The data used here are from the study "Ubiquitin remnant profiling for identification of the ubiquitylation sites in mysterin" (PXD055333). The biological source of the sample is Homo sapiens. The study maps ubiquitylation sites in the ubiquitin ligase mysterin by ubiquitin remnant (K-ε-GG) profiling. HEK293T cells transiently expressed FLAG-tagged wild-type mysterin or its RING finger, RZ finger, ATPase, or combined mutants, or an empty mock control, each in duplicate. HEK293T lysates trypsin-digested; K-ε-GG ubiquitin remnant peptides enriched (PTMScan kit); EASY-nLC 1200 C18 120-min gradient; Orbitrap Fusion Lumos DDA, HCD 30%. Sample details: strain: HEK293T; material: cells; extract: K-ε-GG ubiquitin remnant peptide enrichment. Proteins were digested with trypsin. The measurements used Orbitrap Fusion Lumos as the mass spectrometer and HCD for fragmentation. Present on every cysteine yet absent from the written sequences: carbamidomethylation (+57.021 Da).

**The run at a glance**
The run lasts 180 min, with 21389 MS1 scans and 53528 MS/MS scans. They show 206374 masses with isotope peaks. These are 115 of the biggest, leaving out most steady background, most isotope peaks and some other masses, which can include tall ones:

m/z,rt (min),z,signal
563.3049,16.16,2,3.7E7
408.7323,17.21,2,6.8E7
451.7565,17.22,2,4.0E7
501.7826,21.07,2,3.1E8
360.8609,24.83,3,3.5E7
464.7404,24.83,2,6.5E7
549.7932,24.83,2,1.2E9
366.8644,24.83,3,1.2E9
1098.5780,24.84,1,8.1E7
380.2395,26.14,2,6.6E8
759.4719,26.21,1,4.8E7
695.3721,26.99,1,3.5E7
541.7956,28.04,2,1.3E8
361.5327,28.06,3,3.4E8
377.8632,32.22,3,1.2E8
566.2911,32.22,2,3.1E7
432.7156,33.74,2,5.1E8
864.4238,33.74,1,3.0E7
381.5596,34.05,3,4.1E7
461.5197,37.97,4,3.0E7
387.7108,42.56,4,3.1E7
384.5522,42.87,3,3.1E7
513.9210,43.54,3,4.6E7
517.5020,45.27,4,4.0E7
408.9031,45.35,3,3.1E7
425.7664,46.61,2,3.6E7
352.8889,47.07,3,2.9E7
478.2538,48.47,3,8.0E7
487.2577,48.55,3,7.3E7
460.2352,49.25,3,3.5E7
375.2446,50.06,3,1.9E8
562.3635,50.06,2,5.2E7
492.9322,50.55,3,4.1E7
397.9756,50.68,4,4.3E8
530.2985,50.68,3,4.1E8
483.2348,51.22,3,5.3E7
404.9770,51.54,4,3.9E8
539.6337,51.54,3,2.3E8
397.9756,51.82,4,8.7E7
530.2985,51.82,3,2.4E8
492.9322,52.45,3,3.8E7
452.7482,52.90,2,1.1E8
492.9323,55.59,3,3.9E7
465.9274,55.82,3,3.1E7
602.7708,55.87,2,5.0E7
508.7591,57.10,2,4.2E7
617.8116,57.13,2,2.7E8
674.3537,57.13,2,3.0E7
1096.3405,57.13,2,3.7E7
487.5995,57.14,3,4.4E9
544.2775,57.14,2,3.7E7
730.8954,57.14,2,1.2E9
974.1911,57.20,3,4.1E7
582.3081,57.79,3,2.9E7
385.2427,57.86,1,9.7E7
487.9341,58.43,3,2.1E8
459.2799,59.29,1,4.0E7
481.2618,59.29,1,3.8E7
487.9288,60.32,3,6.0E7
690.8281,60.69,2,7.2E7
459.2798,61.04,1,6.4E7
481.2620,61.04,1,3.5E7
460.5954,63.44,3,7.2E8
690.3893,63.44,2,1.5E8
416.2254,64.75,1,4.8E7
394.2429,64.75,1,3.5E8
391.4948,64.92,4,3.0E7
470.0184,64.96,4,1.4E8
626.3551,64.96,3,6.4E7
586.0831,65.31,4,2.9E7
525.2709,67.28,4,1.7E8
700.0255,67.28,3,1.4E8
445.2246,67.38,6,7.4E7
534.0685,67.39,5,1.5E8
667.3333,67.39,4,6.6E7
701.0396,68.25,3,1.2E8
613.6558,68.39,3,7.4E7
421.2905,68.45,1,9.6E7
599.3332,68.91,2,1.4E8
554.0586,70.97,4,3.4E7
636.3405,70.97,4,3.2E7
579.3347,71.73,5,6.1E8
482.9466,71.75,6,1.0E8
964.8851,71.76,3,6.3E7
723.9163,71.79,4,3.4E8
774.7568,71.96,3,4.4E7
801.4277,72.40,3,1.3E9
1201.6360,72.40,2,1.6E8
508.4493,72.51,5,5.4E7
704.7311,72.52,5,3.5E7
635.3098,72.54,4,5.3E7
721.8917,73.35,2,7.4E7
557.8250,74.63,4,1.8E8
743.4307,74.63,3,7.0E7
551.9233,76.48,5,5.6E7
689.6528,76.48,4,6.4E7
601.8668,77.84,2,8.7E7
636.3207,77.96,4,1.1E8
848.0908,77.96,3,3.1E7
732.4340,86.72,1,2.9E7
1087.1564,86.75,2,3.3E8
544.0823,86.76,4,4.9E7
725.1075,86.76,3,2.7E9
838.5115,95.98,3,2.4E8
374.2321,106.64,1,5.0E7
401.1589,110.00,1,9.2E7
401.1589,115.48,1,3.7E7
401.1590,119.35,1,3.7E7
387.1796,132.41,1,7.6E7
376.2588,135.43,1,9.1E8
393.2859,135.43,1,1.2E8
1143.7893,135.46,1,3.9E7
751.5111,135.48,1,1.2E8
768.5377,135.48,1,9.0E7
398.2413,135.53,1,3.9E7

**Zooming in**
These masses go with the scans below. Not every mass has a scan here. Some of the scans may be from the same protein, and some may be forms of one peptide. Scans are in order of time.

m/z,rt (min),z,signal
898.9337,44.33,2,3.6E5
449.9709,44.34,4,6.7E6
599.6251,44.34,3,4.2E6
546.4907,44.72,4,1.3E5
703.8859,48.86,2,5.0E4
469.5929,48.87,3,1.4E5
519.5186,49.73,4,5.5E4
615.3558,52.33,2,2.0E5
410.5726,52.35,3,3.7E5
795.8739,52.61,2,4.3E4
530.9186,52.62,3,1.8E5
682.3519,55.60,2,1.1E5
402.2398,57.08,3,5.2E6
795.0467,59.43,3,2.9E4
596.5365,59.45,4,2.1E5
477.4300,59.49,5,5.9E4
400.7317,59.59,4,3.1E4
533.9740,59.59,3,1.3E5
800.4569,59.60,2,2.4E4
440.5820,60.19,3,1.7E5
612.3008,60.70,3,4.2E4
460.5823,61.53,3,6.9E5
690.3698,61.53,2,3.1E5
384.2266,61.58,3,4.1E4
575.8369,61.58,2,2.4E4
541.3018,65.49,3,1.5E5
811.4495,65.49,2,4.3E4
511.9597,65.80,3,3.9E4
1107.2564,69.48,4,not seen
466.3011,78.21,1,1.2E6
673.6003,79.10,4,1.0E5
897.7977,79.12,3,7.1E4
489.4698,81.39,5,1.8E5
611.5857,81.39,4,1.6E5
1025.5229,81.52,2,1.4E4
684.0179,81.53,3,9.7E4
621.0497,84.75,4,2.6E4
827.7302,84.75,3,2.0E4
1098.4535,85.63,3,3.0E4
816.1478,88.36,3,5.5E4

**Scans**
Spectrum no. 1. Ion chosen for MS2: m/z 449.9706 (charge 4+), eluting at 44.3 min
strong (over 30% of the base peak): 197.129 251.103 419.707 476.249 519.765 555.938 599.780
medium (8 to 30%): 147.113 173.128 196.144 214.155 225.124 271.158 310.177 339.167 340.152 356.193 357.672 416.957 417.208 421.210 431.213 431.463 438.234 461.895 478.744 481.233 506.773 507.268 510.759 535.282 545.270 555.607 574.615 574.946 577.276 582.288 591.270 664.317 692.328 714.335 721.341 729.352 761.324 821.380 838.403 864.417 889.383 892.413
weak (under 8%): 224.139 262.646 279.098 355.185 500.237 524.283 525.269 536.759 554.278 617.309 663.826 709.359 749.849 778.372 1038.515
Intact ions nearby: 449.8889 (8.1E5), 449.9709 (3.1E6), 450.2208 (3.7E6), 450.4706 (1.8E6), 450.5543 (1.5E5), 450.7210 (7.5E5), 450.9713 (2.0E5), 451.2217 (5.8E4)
Interpretation: QLDK(+114.04)CSIERDQYK (confidence 0.99)
From: MORC family CW-type zinc finger protein 3 (MORC3, Q14149)
Identified fragments: [(519.765, "y8++"), (599.780, "y9++"), (476.249, "y7++"), (419.707, "y6++"), (147.113, "y1+"), (225.124, "b2-NH3+"), (838.403, "y6+"), (340.152, "b3-NH3+"), (339.167, "b3-H2O+"), (582.288, "b4-NH3+"), (310.177, "y2+"), (421.210, "y3-NH3+"), (821.380, "y6-NH3+"), (214.155, "a2+"), (510.759, "y8-H2O++"), (438.234, "y3+"), (591.270, "y9-NH3++"), (1038.515, "y8+"), (224.139, "b2-H2O+"), (355.185, "y5++"), (709.359, "y5+")]

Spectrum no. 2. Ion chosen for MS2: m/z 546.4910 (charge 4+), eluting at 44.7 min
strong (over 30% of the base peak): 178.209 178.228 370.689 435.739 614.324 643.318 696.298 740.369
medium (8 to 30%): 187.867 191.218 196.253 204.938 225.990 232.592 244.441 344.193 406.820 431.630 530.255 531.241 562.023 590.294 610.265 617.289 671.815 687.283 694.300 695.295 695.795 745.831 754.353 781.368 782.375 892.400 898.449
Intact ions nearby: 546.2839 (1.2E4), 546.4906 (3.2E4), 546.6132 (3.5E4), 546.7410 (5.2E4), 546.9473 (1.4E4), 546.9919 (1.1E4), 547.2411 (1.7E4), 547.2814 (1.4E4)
Interpretation: K(+114.04)CQYVGNCSFAHSPEER (confidence 0.90)
From: Zinc finger CCCH domain-containing protein 7A (ZC3H7A, Q8IWR0) (or a close relative)
Identified fragments: [(695.795, "y12++"), (694.300, "b4+"), (687.283, "y12-NH3++"), (530.255, "y4+"), (617.289, "y5+"), (531.241, "b3+"), (610.265, "y10++"), (754.353, "y6+")]

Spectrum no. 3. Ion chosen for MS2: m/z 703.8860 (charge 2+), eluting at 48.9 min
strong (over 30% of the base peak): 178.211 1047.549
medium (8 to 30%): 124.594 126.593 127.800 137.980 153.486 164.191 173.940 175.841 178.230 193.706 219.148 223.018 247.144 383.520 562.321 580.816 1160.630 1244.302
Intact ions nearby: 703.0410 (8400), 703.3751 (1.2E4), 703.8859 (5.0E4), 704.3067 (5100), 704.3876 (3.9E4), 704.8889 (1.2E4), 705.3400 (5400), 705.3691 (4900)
Interpretation: VFIDK(+114.04)QTNLSK (confidence 0.85)
From: CUGBP Elav-like family member 1 (CELF1, Q92879) (or a close relative)
Identified fragments: [(1047.549, "y8+"), (247.144, "b2+"), (219.148, "a2+"), (1160.630, "y9+"), (580.816, "y9++"), (562.321, "y5+")]

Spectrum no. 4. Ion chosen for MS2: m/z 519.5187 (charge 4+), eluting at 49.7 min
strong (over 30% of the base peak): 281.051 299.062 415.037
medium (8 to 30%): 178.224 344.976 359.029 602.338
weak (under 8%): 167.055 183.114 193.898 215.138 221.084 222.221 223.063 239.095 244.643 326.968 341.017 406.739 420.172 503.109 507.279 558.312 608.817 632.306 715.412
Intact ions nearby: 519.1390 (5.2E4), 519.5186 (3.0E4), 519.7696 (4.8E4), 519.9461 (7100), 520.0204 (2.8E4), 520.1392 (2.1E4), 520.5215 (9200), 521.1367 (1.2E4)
Interpretation: LNEAKEEFTSGGPLGQK(+114.04)R (confidence 0.60)
From: Platelet-activating factor acetylhydrolase IB subunit beta (PAFAH1B1, P43034), if the peptide is right
Identified fragments: [(602.338, "y4+"), (406.739, "y6++"), (507.279, "y9++"), (632.306, "b12++"), (715.412, "y5+")]

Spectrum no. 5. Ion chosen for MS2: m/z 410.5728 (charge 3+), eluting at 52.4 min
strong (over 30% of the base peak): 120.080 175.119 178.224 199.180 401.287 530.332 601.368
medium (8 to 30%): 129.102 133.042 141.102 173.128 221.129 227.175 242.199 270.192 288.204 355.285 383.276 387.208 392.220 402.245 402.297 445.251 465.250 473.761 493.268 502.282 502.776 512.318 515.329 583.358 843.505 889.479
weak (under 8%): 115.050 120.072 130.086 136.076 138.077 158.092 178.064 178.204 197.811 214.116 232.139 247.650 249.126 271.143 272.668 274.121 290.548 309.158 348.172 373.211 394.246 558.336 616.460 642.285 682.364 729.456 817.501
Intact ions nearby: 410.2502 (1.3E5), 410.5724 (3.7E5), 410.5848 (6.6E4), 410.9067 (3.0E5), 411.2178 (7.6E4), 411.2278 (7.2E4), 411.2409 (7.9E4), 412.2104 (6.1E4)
Interpretation: LICK(+114.04)AELIR (confidence 0.99)
From: Dynactin subunit 1 (DCTN1, Q14203)
Identified fragments: [(199.180, "a2+"), (601.368, "y5+"), (530.332, "y4+"), (175.119, "y1+"), (401.287, "y3+"), (227.175, "b2+"), (383.276, "y3-H2O+"), (288.204, "y2+"), (270.192, "y2-H2O+"), (493.268, "y7-H2O++"), (583.358, "y5-H2O+"), (843.505, "y6+"), (387.208, "b3+"), (133.042, "imm. C(cam)"), (512.318, "y4-H2O+"), (274.121, "IC internal"), (682.364, "b5-H2O+"), (158.092, "y1-NH3+")]

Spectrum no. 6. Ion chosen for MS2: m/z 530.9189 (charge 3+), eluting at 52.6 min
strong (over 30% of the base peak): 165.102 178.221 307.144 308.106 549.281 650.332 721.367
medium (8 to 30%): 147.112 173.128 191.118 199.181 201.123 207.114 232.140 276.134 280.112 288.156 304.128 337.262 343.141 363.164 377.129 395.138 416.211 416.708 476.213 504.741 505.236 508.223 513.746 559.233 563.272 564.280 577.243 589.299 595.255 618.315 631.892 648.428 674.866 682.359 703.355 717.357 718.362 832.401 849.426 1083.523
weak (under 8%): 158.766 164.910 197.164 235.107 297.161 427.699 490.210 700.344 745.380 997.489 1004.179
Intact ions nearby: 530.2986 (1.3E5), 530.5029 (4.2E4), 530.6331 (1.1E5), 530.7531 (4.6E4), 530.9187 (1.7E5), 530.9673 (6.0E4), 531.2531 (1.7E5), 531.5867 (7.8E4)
Interpretation: FCSLSFQATK(+114.04)CK (confidence 0.99)
From: Tudor domain-containing protein 7 (TDRD7, Q8NHU6)
Identified fragments: [(721.367, "y5+"), (650.332, "y4+"), (307.144, "y2+"), (308.106, "b2+"), (549.281, "y3+"), (832.401, "y6-NH3+"), (577.243, "b5-H2O+"), (173.128, "SL-CO internal"), (849.426, "y6+"), (416.211, "y6-H2O++"), (595.255, "b5+"), (276.134, "FQ internal"), (207.114, "SF-CO internal"), (1083.523, "y8+"), (377.129, "b3-H2O+"), (416.708, "y6-NH3++"), (201.123, "SL internal"), (508.223, "b4+"), (395.138, "b3+"), (288.156, "SLS internal"), (147.112, "y1+"), (703.355, "y5-H2O+"), (280.112, "a2+"), (363.164, "SFQ internal"), (490.210, "b4-H2O+"), (235.107, "SF internal")]

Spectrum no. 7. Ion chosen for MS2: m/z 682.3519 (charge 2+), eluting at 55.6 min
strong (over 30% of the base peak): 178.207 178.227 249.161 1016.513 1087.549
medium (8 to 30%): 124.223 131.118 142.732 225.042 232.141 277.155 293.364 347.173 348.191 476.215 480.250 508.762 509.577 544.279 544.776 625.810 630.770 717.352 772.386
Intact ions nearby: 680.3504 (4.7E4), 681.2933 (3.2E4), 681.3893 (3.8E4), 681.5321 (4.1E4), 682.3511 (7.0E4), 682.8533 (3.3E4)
Interpretation: none found

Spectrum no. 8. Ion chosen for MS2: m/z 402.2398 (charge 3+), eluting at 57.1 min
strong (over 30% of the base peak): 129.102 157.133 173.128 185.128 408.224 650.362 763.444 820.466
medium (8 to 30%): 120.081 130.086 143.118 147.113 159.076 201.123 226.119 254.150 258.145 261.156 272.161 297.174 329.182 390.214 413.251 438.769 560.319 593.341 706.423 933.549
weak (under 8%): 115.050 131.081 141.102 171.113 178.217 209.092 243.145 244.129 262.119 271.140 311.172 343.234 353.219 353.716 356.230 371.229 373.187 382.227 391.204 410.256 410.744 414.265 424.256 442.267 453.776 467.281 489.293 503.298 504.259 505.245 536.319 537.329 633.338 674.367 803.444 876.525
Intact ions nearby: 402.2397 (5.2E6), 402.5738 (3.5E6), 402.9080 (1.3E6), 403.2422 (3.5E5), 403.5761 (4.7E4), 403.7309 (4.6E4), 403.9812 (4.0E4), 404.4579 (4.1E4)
Interpretation: LASLGLK(+114.04)FNK (confidence 0.99)
From: Serine/threonine-protein phosphatase PGAM5, mitochondrial (PGAM5, Q96HS1)
Identified fragments: [(173.128, "SL-CO internal"), (820.466, "y6+"), (157.133, "a2+"), (408.224, "y3+"), (650.362, "y4+"), (763.444, "y5+"), (129.102, "y1-H2O+"), (185.128, "b2+"), (261.156, "y2+"), (413.251, "GLK(+114.04) internal"), (201.123, "SL internal"), (258.145, "SLG internal"), (254.150, "b3-H2O+"), (147.113, "y1+"), (390.214, "y3-H2O+"), (560.319, "GLK(+114.04)F internal"), (159.076, "AS internal"), (143.118, "LG-CO internal"), (933.549, "y7+"), (272.161, "b3+"), (130.086, "y1-NH3+"), (329.182, "ASLG internal"), (120.081, "imm. F"), (131.081, "y2++"), (244.129, "y2-NH3+"), (803.444, "y6-NH3+"), (382.227, "y5++"), (243.145, "y2-H2O+"), (171.113, "LG internal"), (356.230, "LK(+114.04) internal"), (504.259, "K(+114.04)FN internal"), (467.281, "y7++"), (442.267, "b5+"), (633.338, "y4-NH3+"), (424.256, "b5-H2O+"), (503.298, "LK(+114.04)F internal"), (262.119, "FN internal"), (371.229, "SLGL internal")]

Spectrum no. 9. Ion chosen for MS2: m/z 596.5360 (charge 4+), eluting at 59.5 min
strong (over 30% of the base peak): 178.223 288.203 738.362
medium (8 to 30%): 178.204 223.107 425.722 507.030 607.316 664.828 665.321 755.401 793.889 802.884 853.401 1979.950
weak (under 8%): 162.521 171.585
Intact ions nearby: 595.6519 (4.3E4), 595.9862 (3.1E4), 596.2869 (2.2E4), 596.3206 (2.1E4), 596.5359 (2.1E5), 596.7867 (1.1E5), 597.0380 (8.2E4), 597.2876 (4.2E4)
Interpretation: SYK(+114.04)NATEFDFEKDKYDIR (confidence 0.90)
From: MORC family CW-type zinc finger protein 3 (MORC3, Q14149)
Identified fragments: [(288.203, "y2+"), (738.362, "y11++"), (802.884, "y12++"), (223.107, "a2+"), (607.316, "y9++"), (664.828, "y10++"), (853.401, "y13++")]

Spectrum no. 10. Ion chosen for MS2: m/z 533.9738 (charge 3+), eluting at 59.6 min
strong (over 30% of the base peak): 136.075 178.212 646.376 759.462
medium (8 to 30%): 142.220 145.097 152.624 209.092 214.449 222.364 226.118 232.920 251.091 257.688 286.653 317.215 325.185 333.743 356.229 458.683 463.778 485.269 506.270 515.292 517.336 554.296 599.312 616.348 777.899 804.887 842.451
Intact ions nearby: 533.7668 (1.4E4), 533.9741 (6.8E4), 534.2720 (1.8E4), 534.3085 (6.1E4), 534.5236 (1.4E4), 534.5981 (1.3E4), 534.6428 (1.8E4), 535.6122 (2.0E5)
Interpretation: NKIENK(+114.04)IESIGLK (confidence 0.99)
From: PRA1 family protein 2 (PRAF2, O60831)
Identified fragments: [(646.376, "y6+"), (759.462, "y7+"), (517.336, "y5+"), (317.215, "y3+"), (485.269, "b4+"), (356.229, "b3+"), (599.312, "b5+"), (226.118, "b2-NH3+")]

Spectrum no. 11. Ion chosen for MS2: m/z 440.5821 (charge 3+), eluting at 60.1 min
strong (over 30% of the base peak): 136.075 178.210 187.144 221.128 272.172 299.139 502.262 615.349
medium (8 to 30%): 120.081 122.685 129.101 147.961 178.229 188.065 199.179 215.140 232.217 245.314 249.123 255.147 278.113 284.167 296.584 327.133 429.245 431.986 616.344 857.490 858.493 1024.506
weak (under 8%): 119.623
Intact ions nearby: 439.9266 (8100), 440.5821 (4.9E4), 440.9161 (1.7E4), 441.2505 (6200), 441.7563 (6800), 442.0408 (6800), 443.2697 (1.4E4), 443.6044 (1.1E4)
Interpretation: TFTLK(+114.04)LTEPR (confidence 0.99)
From: PDZ domain-containing protein GIPC1 (GIPC1, O14908)
Identified fragments: [(221.128, "a2+"), (272.172, "y2+"), (615.349, "y5+"), (502.262, "y4+"), (187.144, "TL-CO internal"), (120.081, "imm. F"), (249.123, "b2+"), (255.147, "y2-NH3+"), (215.140, "TL internal"), (857.490, "y6+"), (429.245, "y6++")]

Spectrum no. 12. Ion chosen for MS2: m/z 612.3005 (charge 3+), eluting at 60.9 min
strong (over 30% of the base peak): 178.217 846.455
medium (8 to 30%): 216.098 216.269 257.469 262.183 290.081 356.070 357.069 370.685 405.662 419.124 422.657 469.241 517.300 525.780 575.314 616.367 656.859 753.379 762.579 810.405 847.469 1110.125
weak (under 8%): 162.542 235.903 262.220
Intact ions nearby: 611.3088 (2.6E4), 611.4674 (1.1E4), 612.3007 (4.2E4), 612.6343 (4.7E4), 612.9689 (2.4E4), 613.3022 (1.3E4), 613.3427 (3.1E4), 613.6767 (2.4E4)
Interpretation: SQCEELK(+114.04)TEVEQLK (confidence 0.90)
From: MORC family CW-type zinc finger protein 3 (MORC3, Q14149)
Identified fragments: [(846.455, "y7+"), (616.367, "y5+"), (810.405, "y12++"), (216.098, "b2+"), (517.300, "y4+"), (656.859, "y10-H2O++"), (419.124, "CEE internal")]

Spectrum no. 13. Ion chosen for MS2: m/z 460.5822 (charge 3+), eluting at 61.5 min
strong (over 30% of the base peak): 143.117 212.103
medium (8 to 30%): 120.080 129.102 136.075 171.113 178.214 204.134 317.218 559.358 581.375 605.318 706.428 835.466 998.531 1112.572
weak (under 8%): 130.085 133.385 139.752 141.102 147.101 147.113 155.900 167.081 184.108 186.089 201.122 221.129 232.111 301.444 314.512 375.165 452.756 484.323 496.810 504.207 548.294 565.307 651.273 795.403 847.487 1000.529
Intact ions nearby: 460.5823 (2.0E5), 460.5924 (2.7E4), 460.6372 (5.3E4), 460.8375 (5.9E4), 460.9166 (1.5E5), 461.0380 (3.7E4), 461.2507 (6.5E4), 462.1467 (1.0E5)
Interpretation: GIPNYEFK(+114.04)LGK (confidence 0.99)
From: Ubiquitin recognition factor in ER-associated degradation protein 1 (UFD1, Q92890)
Identified fragments: [(143.117, "a2+"), (212.103, "PN internal"), (605.318, "y9++"), (317.218, "y3+"), (204.134, "y2+"), (998.531, "y7+"), (120.080, "imm. F"), (1112.572, "y8+"), (171.113, "b2+"), (706.428, "y5+"), (835.466, "y6+"), (136.075, "imm. Y"), (129.102, "y1-H2O+"), (559.358, "y4+"), (504.207, "PNYE internal"), (375.165, "PNY internal"), (147.113, "y1+"), (130.085, "y1-NH3+"), (184.108, "PN-CO internal"), (651.273, "PNYEF internal")]

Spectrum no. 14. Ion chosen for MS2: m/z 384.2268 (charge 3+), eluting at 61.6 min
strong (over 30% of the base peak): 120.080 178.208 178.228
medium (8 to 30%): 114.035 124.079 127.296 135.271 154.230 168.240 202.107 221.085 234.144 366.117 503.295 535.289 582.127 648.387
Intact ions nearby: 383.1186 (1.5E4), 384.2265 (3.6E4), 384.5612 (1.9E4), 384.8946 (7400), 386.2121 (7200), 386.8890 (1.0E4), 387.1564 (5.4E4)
Interpretation: K(+114.04)LFIGMISK (confidence 0.90)
From: CUGBP Elav-like family member 1 (CELF1, Q92879)
Identified fragments: [(120.080, "imm. F"), (234.144, "y2+"), (503.295, "b3+"), (535.289, "y5+"), (648.387, "y6+")]

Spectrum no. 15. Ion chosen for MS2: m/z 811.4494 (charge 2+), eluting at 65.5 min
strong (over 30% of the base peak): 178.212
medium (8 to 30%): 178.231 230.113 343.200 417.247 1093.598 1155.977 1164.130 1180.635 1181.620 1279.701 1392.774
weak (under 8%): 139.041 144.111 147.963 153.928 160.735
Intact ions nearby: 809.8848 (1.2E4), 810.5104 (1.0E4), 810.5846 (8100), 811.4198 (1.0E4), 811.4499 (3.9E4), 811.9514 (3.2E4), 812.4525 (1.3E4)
Interpretation: TQLVSK(+114.04)SLAYIER (confidence 0.90)
From: MORC family CW-type zinc finger protein 3 (MORC3, Q14149)
Identified fragments: [(1180.635, "y9+"), (230.113, "b2+"), (1392.774, "y11+"), (343.200, "b3+"), (1279.701, "y10+"), (1093.598, "y8+"), (417.247, "y3+")]

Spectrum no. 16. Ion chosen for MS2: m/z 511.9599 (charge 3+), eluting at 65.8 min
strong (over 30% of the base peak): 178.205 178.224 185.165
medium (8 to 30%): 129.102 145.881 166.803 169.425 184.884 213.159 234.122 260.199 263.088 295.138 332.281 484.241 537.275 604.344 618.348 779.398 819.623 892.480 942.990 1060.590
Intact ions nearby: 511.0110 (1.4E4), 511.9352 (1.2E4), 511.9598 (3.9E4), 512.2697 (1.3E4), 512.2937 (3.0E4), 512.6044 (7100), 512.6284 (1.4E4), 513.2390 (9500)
Interpretation: LVNFSK(+114.04)LTLEQK (confidence 0.90)
From: NBAS subunit of NRZ tethering complex (NBAS, A2RRP1)
Identified fragments: [(185.165, "a2+"), (618.348, "y5+"), (604.344, "y9++"), (1060.590, "y8+"), (213.159, "b2+"), (129.102, "y1-H2O+")]

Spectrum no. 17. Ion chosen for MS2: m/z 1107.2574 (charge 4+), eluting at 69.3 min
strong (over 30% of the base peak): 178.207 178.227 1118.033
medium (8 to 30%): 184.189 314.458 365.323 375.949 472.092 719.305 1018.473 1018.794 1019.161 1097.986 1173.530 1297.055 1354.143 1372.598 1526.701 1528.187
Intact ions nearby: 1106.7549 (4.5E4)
Interpretation: not identified

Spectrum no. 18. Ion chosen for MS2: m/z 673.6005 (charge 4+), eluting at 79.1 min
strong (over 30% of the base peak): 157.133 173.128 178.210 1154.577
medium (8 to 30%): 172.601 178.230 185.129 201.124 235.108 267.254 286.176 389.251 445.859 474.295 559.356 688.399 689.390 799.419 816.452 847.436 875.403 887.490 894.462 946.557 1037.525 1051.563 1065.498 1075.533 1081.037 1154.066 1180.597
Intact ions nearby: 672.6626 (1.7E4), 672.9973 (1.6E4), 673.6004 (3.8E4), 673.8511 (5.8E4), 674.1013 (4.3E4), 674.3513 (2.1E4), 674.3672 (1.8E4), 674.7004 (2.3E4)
Interpretation: AITVFSPDGHLFQVEYAQEAVK(+114.04)K (confidence 0.90)
From: Proteasome subunit alpha type-7 (PSMA7, O14818) (or a close relative)
Identified fragments: [(157.133, "a2+"), (1154.577, "y19++ M+1"), (816.452, "y6+"), (559.356, "y4+"), (688.399, "y5+"), (389.251, "y2+"), (185.129, "b2+"), (887.490, "y7+"), (286.176, "b3+"), (799.419, "y6-NH3+"), (1154.066, "y19++")]

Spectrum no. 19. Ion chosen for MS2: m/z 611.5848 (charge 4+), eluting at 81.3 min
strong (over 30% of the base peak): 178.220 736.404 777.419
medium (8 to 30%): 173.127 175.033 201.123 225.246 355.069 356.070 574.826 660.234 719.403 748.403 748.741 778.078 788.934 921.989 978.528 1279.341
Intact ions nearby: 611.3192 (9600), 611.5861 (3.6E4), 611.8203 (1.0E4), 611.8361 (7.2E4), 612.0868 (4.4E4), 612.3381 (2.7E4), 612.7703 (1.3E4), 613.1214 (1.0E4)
Interpretation: LSSSIIHEIDSILGNKPYSK(+114.04)K (confidence 0.85); or LSSSIIHEIDSILGNKPYSKK(+114.04) (confidence 0.05)
From: Voltage-gated potassium channel subunit beta-2 (KCNAB2, Q13303)
Identified fragments, taking the likeliest candidate: [(777.419, "y20+++"), (736.404, "y5+"), (921.989, "y15++"), (748.741, "y19+++ M+1"), (978.528, "y7+"), (574.826, "y9++"), (201.123, "b2+"), (719.403, "y18+++"), (748.403, "y19+++"), (788.934, "y13++"), (173.127, "a2+")]

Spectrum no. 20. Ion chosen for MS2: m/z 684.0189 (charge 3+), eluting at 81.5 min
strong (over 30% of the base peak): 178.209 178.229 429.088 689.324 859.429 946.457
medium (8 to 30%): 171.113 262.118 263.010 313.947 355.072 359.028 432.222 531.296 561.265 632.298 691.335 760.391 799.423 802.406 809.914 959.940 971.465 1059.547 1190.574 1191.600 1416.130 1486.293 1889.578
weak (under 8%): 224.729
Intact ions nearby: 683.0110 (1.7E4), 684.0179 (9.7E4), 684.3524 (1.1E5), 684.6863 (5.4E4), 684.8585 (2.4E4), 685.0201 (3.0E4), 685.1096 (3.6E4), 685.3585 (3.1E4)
Interpretation: VAFNVSK(+114.04)MLSGIGAEGEAR (confidence 0.99)
From: Chromatin assembly factor 1 subunit B (CHAF1B, Q13112)
Identified fragments: [(689.324, "y7+"), (946.457, "y10+"), (859.429, "y9+"), (432.222, "b4+"), (1059.547, "y11+"), (632.298, "y6+"), (171.113, "b2+"), (531.296, "b5+"), (760.391, "y14++"), (1191.600, "b10+"), (809.914, "b15++"), (1190.574, "y12+"), (561.265, "y5+"), (262.118, "FN internal"), (802.406, "y8+")]

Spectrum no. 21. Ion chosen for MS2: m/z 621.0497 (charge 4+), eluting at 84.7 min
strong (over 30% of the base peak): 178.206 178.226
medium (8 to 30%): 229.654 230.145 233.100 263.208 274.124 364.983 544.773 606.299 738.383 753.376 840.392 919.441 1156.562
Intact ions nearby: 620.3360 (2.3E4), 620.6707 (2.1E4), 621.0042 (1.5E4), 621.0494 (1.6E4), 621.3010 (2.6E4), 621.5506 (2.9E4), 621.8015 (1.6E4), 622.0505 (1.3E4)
Interpretation: LCSSPVSMVHLADMLSFCGK(+114.04)K (confidence 0.85); or LCSSPVSMVHLADMLSFCGKK(+114.04) (confidence 0.05)
From: Protein misato homolog 1 (MSTO1, Q9BUK6)
Identified fragments, taking the likeliest candidate: [(606.299, "y4+"), (753.376, "y5+"), (840.392, "y6+"), (919.441, "y15++"), (274.124, "b2+")]

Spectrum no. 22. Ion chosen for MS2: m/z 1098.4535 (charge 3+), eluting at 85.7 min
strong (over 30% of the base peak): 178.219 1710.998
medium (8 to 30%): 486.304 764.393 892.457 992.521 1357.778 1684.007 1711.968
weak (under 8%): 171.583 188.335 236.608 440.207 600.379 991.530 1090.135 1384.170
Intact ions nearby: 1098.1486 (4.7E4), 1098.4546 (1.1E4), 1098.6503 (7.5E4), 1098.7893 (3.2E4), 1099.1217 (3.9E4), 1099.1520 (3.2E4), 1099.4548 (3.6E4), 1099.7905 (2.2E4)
Interpretation: AECSQCSNNESK(+114.04)SEMDEMAVQLDDVFR (confidence 0.60)
From: MORC family CW-type zinc finger protein 3 (MORC3, Q14149), if the peptide is right
Identified fragments: [(892.457, "y7+"), (764.393, "y6+"), (991.530, "y8+")]

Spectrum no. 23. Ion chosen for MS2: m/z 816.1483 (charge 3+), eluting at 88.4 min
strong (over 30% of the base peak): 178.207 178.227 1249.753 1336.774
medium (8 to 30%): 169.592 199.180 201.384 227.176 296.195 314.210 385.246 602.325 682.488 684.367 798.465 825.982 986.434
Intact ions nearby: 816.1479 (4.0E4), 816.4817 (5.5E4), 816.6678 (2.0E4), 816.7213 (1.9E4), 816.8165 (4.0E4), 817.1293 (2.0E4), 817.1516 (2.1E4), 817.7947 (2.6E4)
Interpretation: ILSIAAEVAK(+114.04)SPEQNVPVILLK (confidence 0.60)
From: IQ calmodulin-binding motif-containing protein 1 (IQCB1, Q15051), if the peptide is right
Identified fragments: [(1249.753, "y11+"), (1336.774, "y12+"), (682.488, "y6+"), (199.180, "a2+"), (227.176, "b2+"), (385.246, "LSIA internal"), (296.195, "b3-H2O+"), (314.210, "b3+")]

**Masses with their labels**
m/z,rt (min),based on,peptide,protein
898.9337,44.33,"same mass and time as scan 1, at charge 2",QLDK(+114.04)CSIERDQYK,MORC3
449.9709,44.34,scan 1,QLDK(+114.04)CSIERDQYK,MORC3
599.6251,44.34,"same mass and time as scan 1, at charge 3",QLDK(+114.04)CSIERDQYK,MORC3
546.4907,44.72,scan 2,K(+114.04)CQYVGNCSFAHSPEER,ZC3H7A (or a close relative)
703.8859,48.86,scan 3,VFIDK(+114.04)QTNLSK,CELF1 (or a close relative)
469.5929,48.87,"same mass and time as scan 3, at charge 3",VFIDK(+114.04)QTNLSK,CELF1 (or a close relative)
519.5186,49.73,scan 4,LNEAKEEFTSGGPLGQK(+114.04)R (uncertain),"PAFAH1B1, if the peptide is right"
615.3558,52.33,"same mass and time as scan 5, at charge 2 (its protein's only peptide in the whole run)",LICK(+114.04)AELIR,DCTN1 (rests on one peptide)
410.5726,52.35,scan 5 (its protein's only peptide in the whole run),LICK(+114.04)AELIR,DCTN1 (rests on one peptide)
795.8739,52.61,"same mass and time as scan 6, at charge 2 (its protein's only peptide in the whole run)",FCSLSFQATK(+114.04)CK,TDRD7 (rests on one peptide)
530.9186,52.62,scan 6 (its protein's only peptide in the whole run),FCSLSFQATK(+114.04)CK,TDRD7 (rests on one peptide)
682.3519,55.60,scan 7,unassigned,-
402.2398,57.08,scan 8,LASLGLK(+114.04)FNK,PGAM5
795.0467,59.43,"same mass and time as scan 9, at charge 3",SYK(+114.04)NATEFDFEKDKYDIR,MORC3
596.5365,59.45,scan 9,SYK(+114.04)NATEFDFEKDKYDIR,MORC3
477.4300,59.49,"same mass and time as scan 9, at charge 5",SYK(+114.04)NATEFDFEKDKYDIR,MORC3
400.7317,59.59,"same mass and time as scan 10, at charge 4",NKIENK(+114.04)IESIGLK,PRAF2
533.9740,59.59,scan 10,NKIENK(+114.04)IESIGLK,PRAF2
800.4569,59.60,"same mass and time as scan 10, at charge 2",NKIENK(+114.04)IESIGLK,PRAF2
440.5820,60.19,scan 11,TFTLK(+114.04)LTEPR,GIPC1
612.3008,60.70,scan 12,SQCEELK(+114.04)TEVEQLK,MORC3
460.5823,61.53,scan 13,GIPNYEFK(+114.04)LGK,UFD1
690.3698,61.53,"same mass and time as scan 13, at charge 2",GIPNYEFK(+114.04)LGK,UFD1
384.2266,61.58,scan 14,K(+114.04)LFIGMISK,CELF1
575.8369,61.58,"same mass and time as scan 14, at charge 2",K(+114.04)LFIGMISK,CELF1
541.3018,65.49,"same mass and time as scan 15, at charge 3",TQLVSK(+114.04)SLAYIER,MORC3
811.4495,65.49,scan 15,TQLVSK(+114.04)SLAYIER,MORC3
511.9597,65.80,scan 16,LVNFSK(+114.04)LTLEQK,NBAS
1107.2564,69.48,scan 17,unassigned,-
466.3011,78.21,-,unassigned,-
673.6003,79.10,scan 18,AITVFSPDGHLFQVEYAQEAVK(+114.04)K,PSMA7 (or a close relative)
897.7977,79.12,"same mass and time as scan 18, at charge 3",AITVFSPDGHLFQVEYAQEAVK(+114.04)K,PSMA7 (or a close relative)
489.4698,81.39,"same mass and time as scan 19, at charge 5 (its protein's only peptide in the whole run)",LSSSIIHEIDSILGNKPYSK(+114.04)K (site uncertain),KCNAB2 (rests on one peptide)
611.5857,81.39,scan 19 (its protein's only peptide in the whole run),LSSSIIHEIDSILGNKPYSK(+114.04)K (site uncertain),KCNAB2 (rests on one peptide)
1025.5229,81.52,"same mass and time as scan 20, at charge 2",VAFNVSK(+114.04)MLSGIGAEGEAR,CHAF1B
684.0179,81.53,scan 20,VAFNVSK(+114.04)MLSGIGAEGEAR,CHAF1B
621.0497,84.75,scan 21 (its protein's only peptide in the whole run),LCSSPVSMVHLADMLSFCGK(+114.04)K (site uncertain),MSTO1 (rests on one peptide)
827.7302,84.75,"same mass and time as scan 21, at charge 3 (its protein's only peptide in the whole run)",LCSSPVSMVHLADMLSFCGK(+114.04)K (site uncertain),MSTO1 (rests on one peptide)
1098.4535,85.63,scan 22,AECSQCSNNESK(+114.04)SEMDEMAVQLDDVFR (uncertain),"MORC3, if the peptide is right"
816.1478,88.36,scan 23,ILSIAAEVAK(+114.04)SPEQNVPVILLK (uncertain),"IQCB1, if the peptide is right"

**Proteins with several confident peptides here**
- Scans 1, 9, 12 and 15: 4 peptides of MORC family CW-type zinc finger protein 3 (MORC3, Q14149). These scans cover residues 203-220, 275-287, 822-834 and 849-862 of its 939 residues. Scan 22 may belong here too.
- Scans 3 and 14: 2 peptides of CUGBP Elav-like family member 1 (CELF1, Q92879). These scans cover residues 109-117 and 432-442 of its 486 residues. 1 of the peptides could also come from a close relative.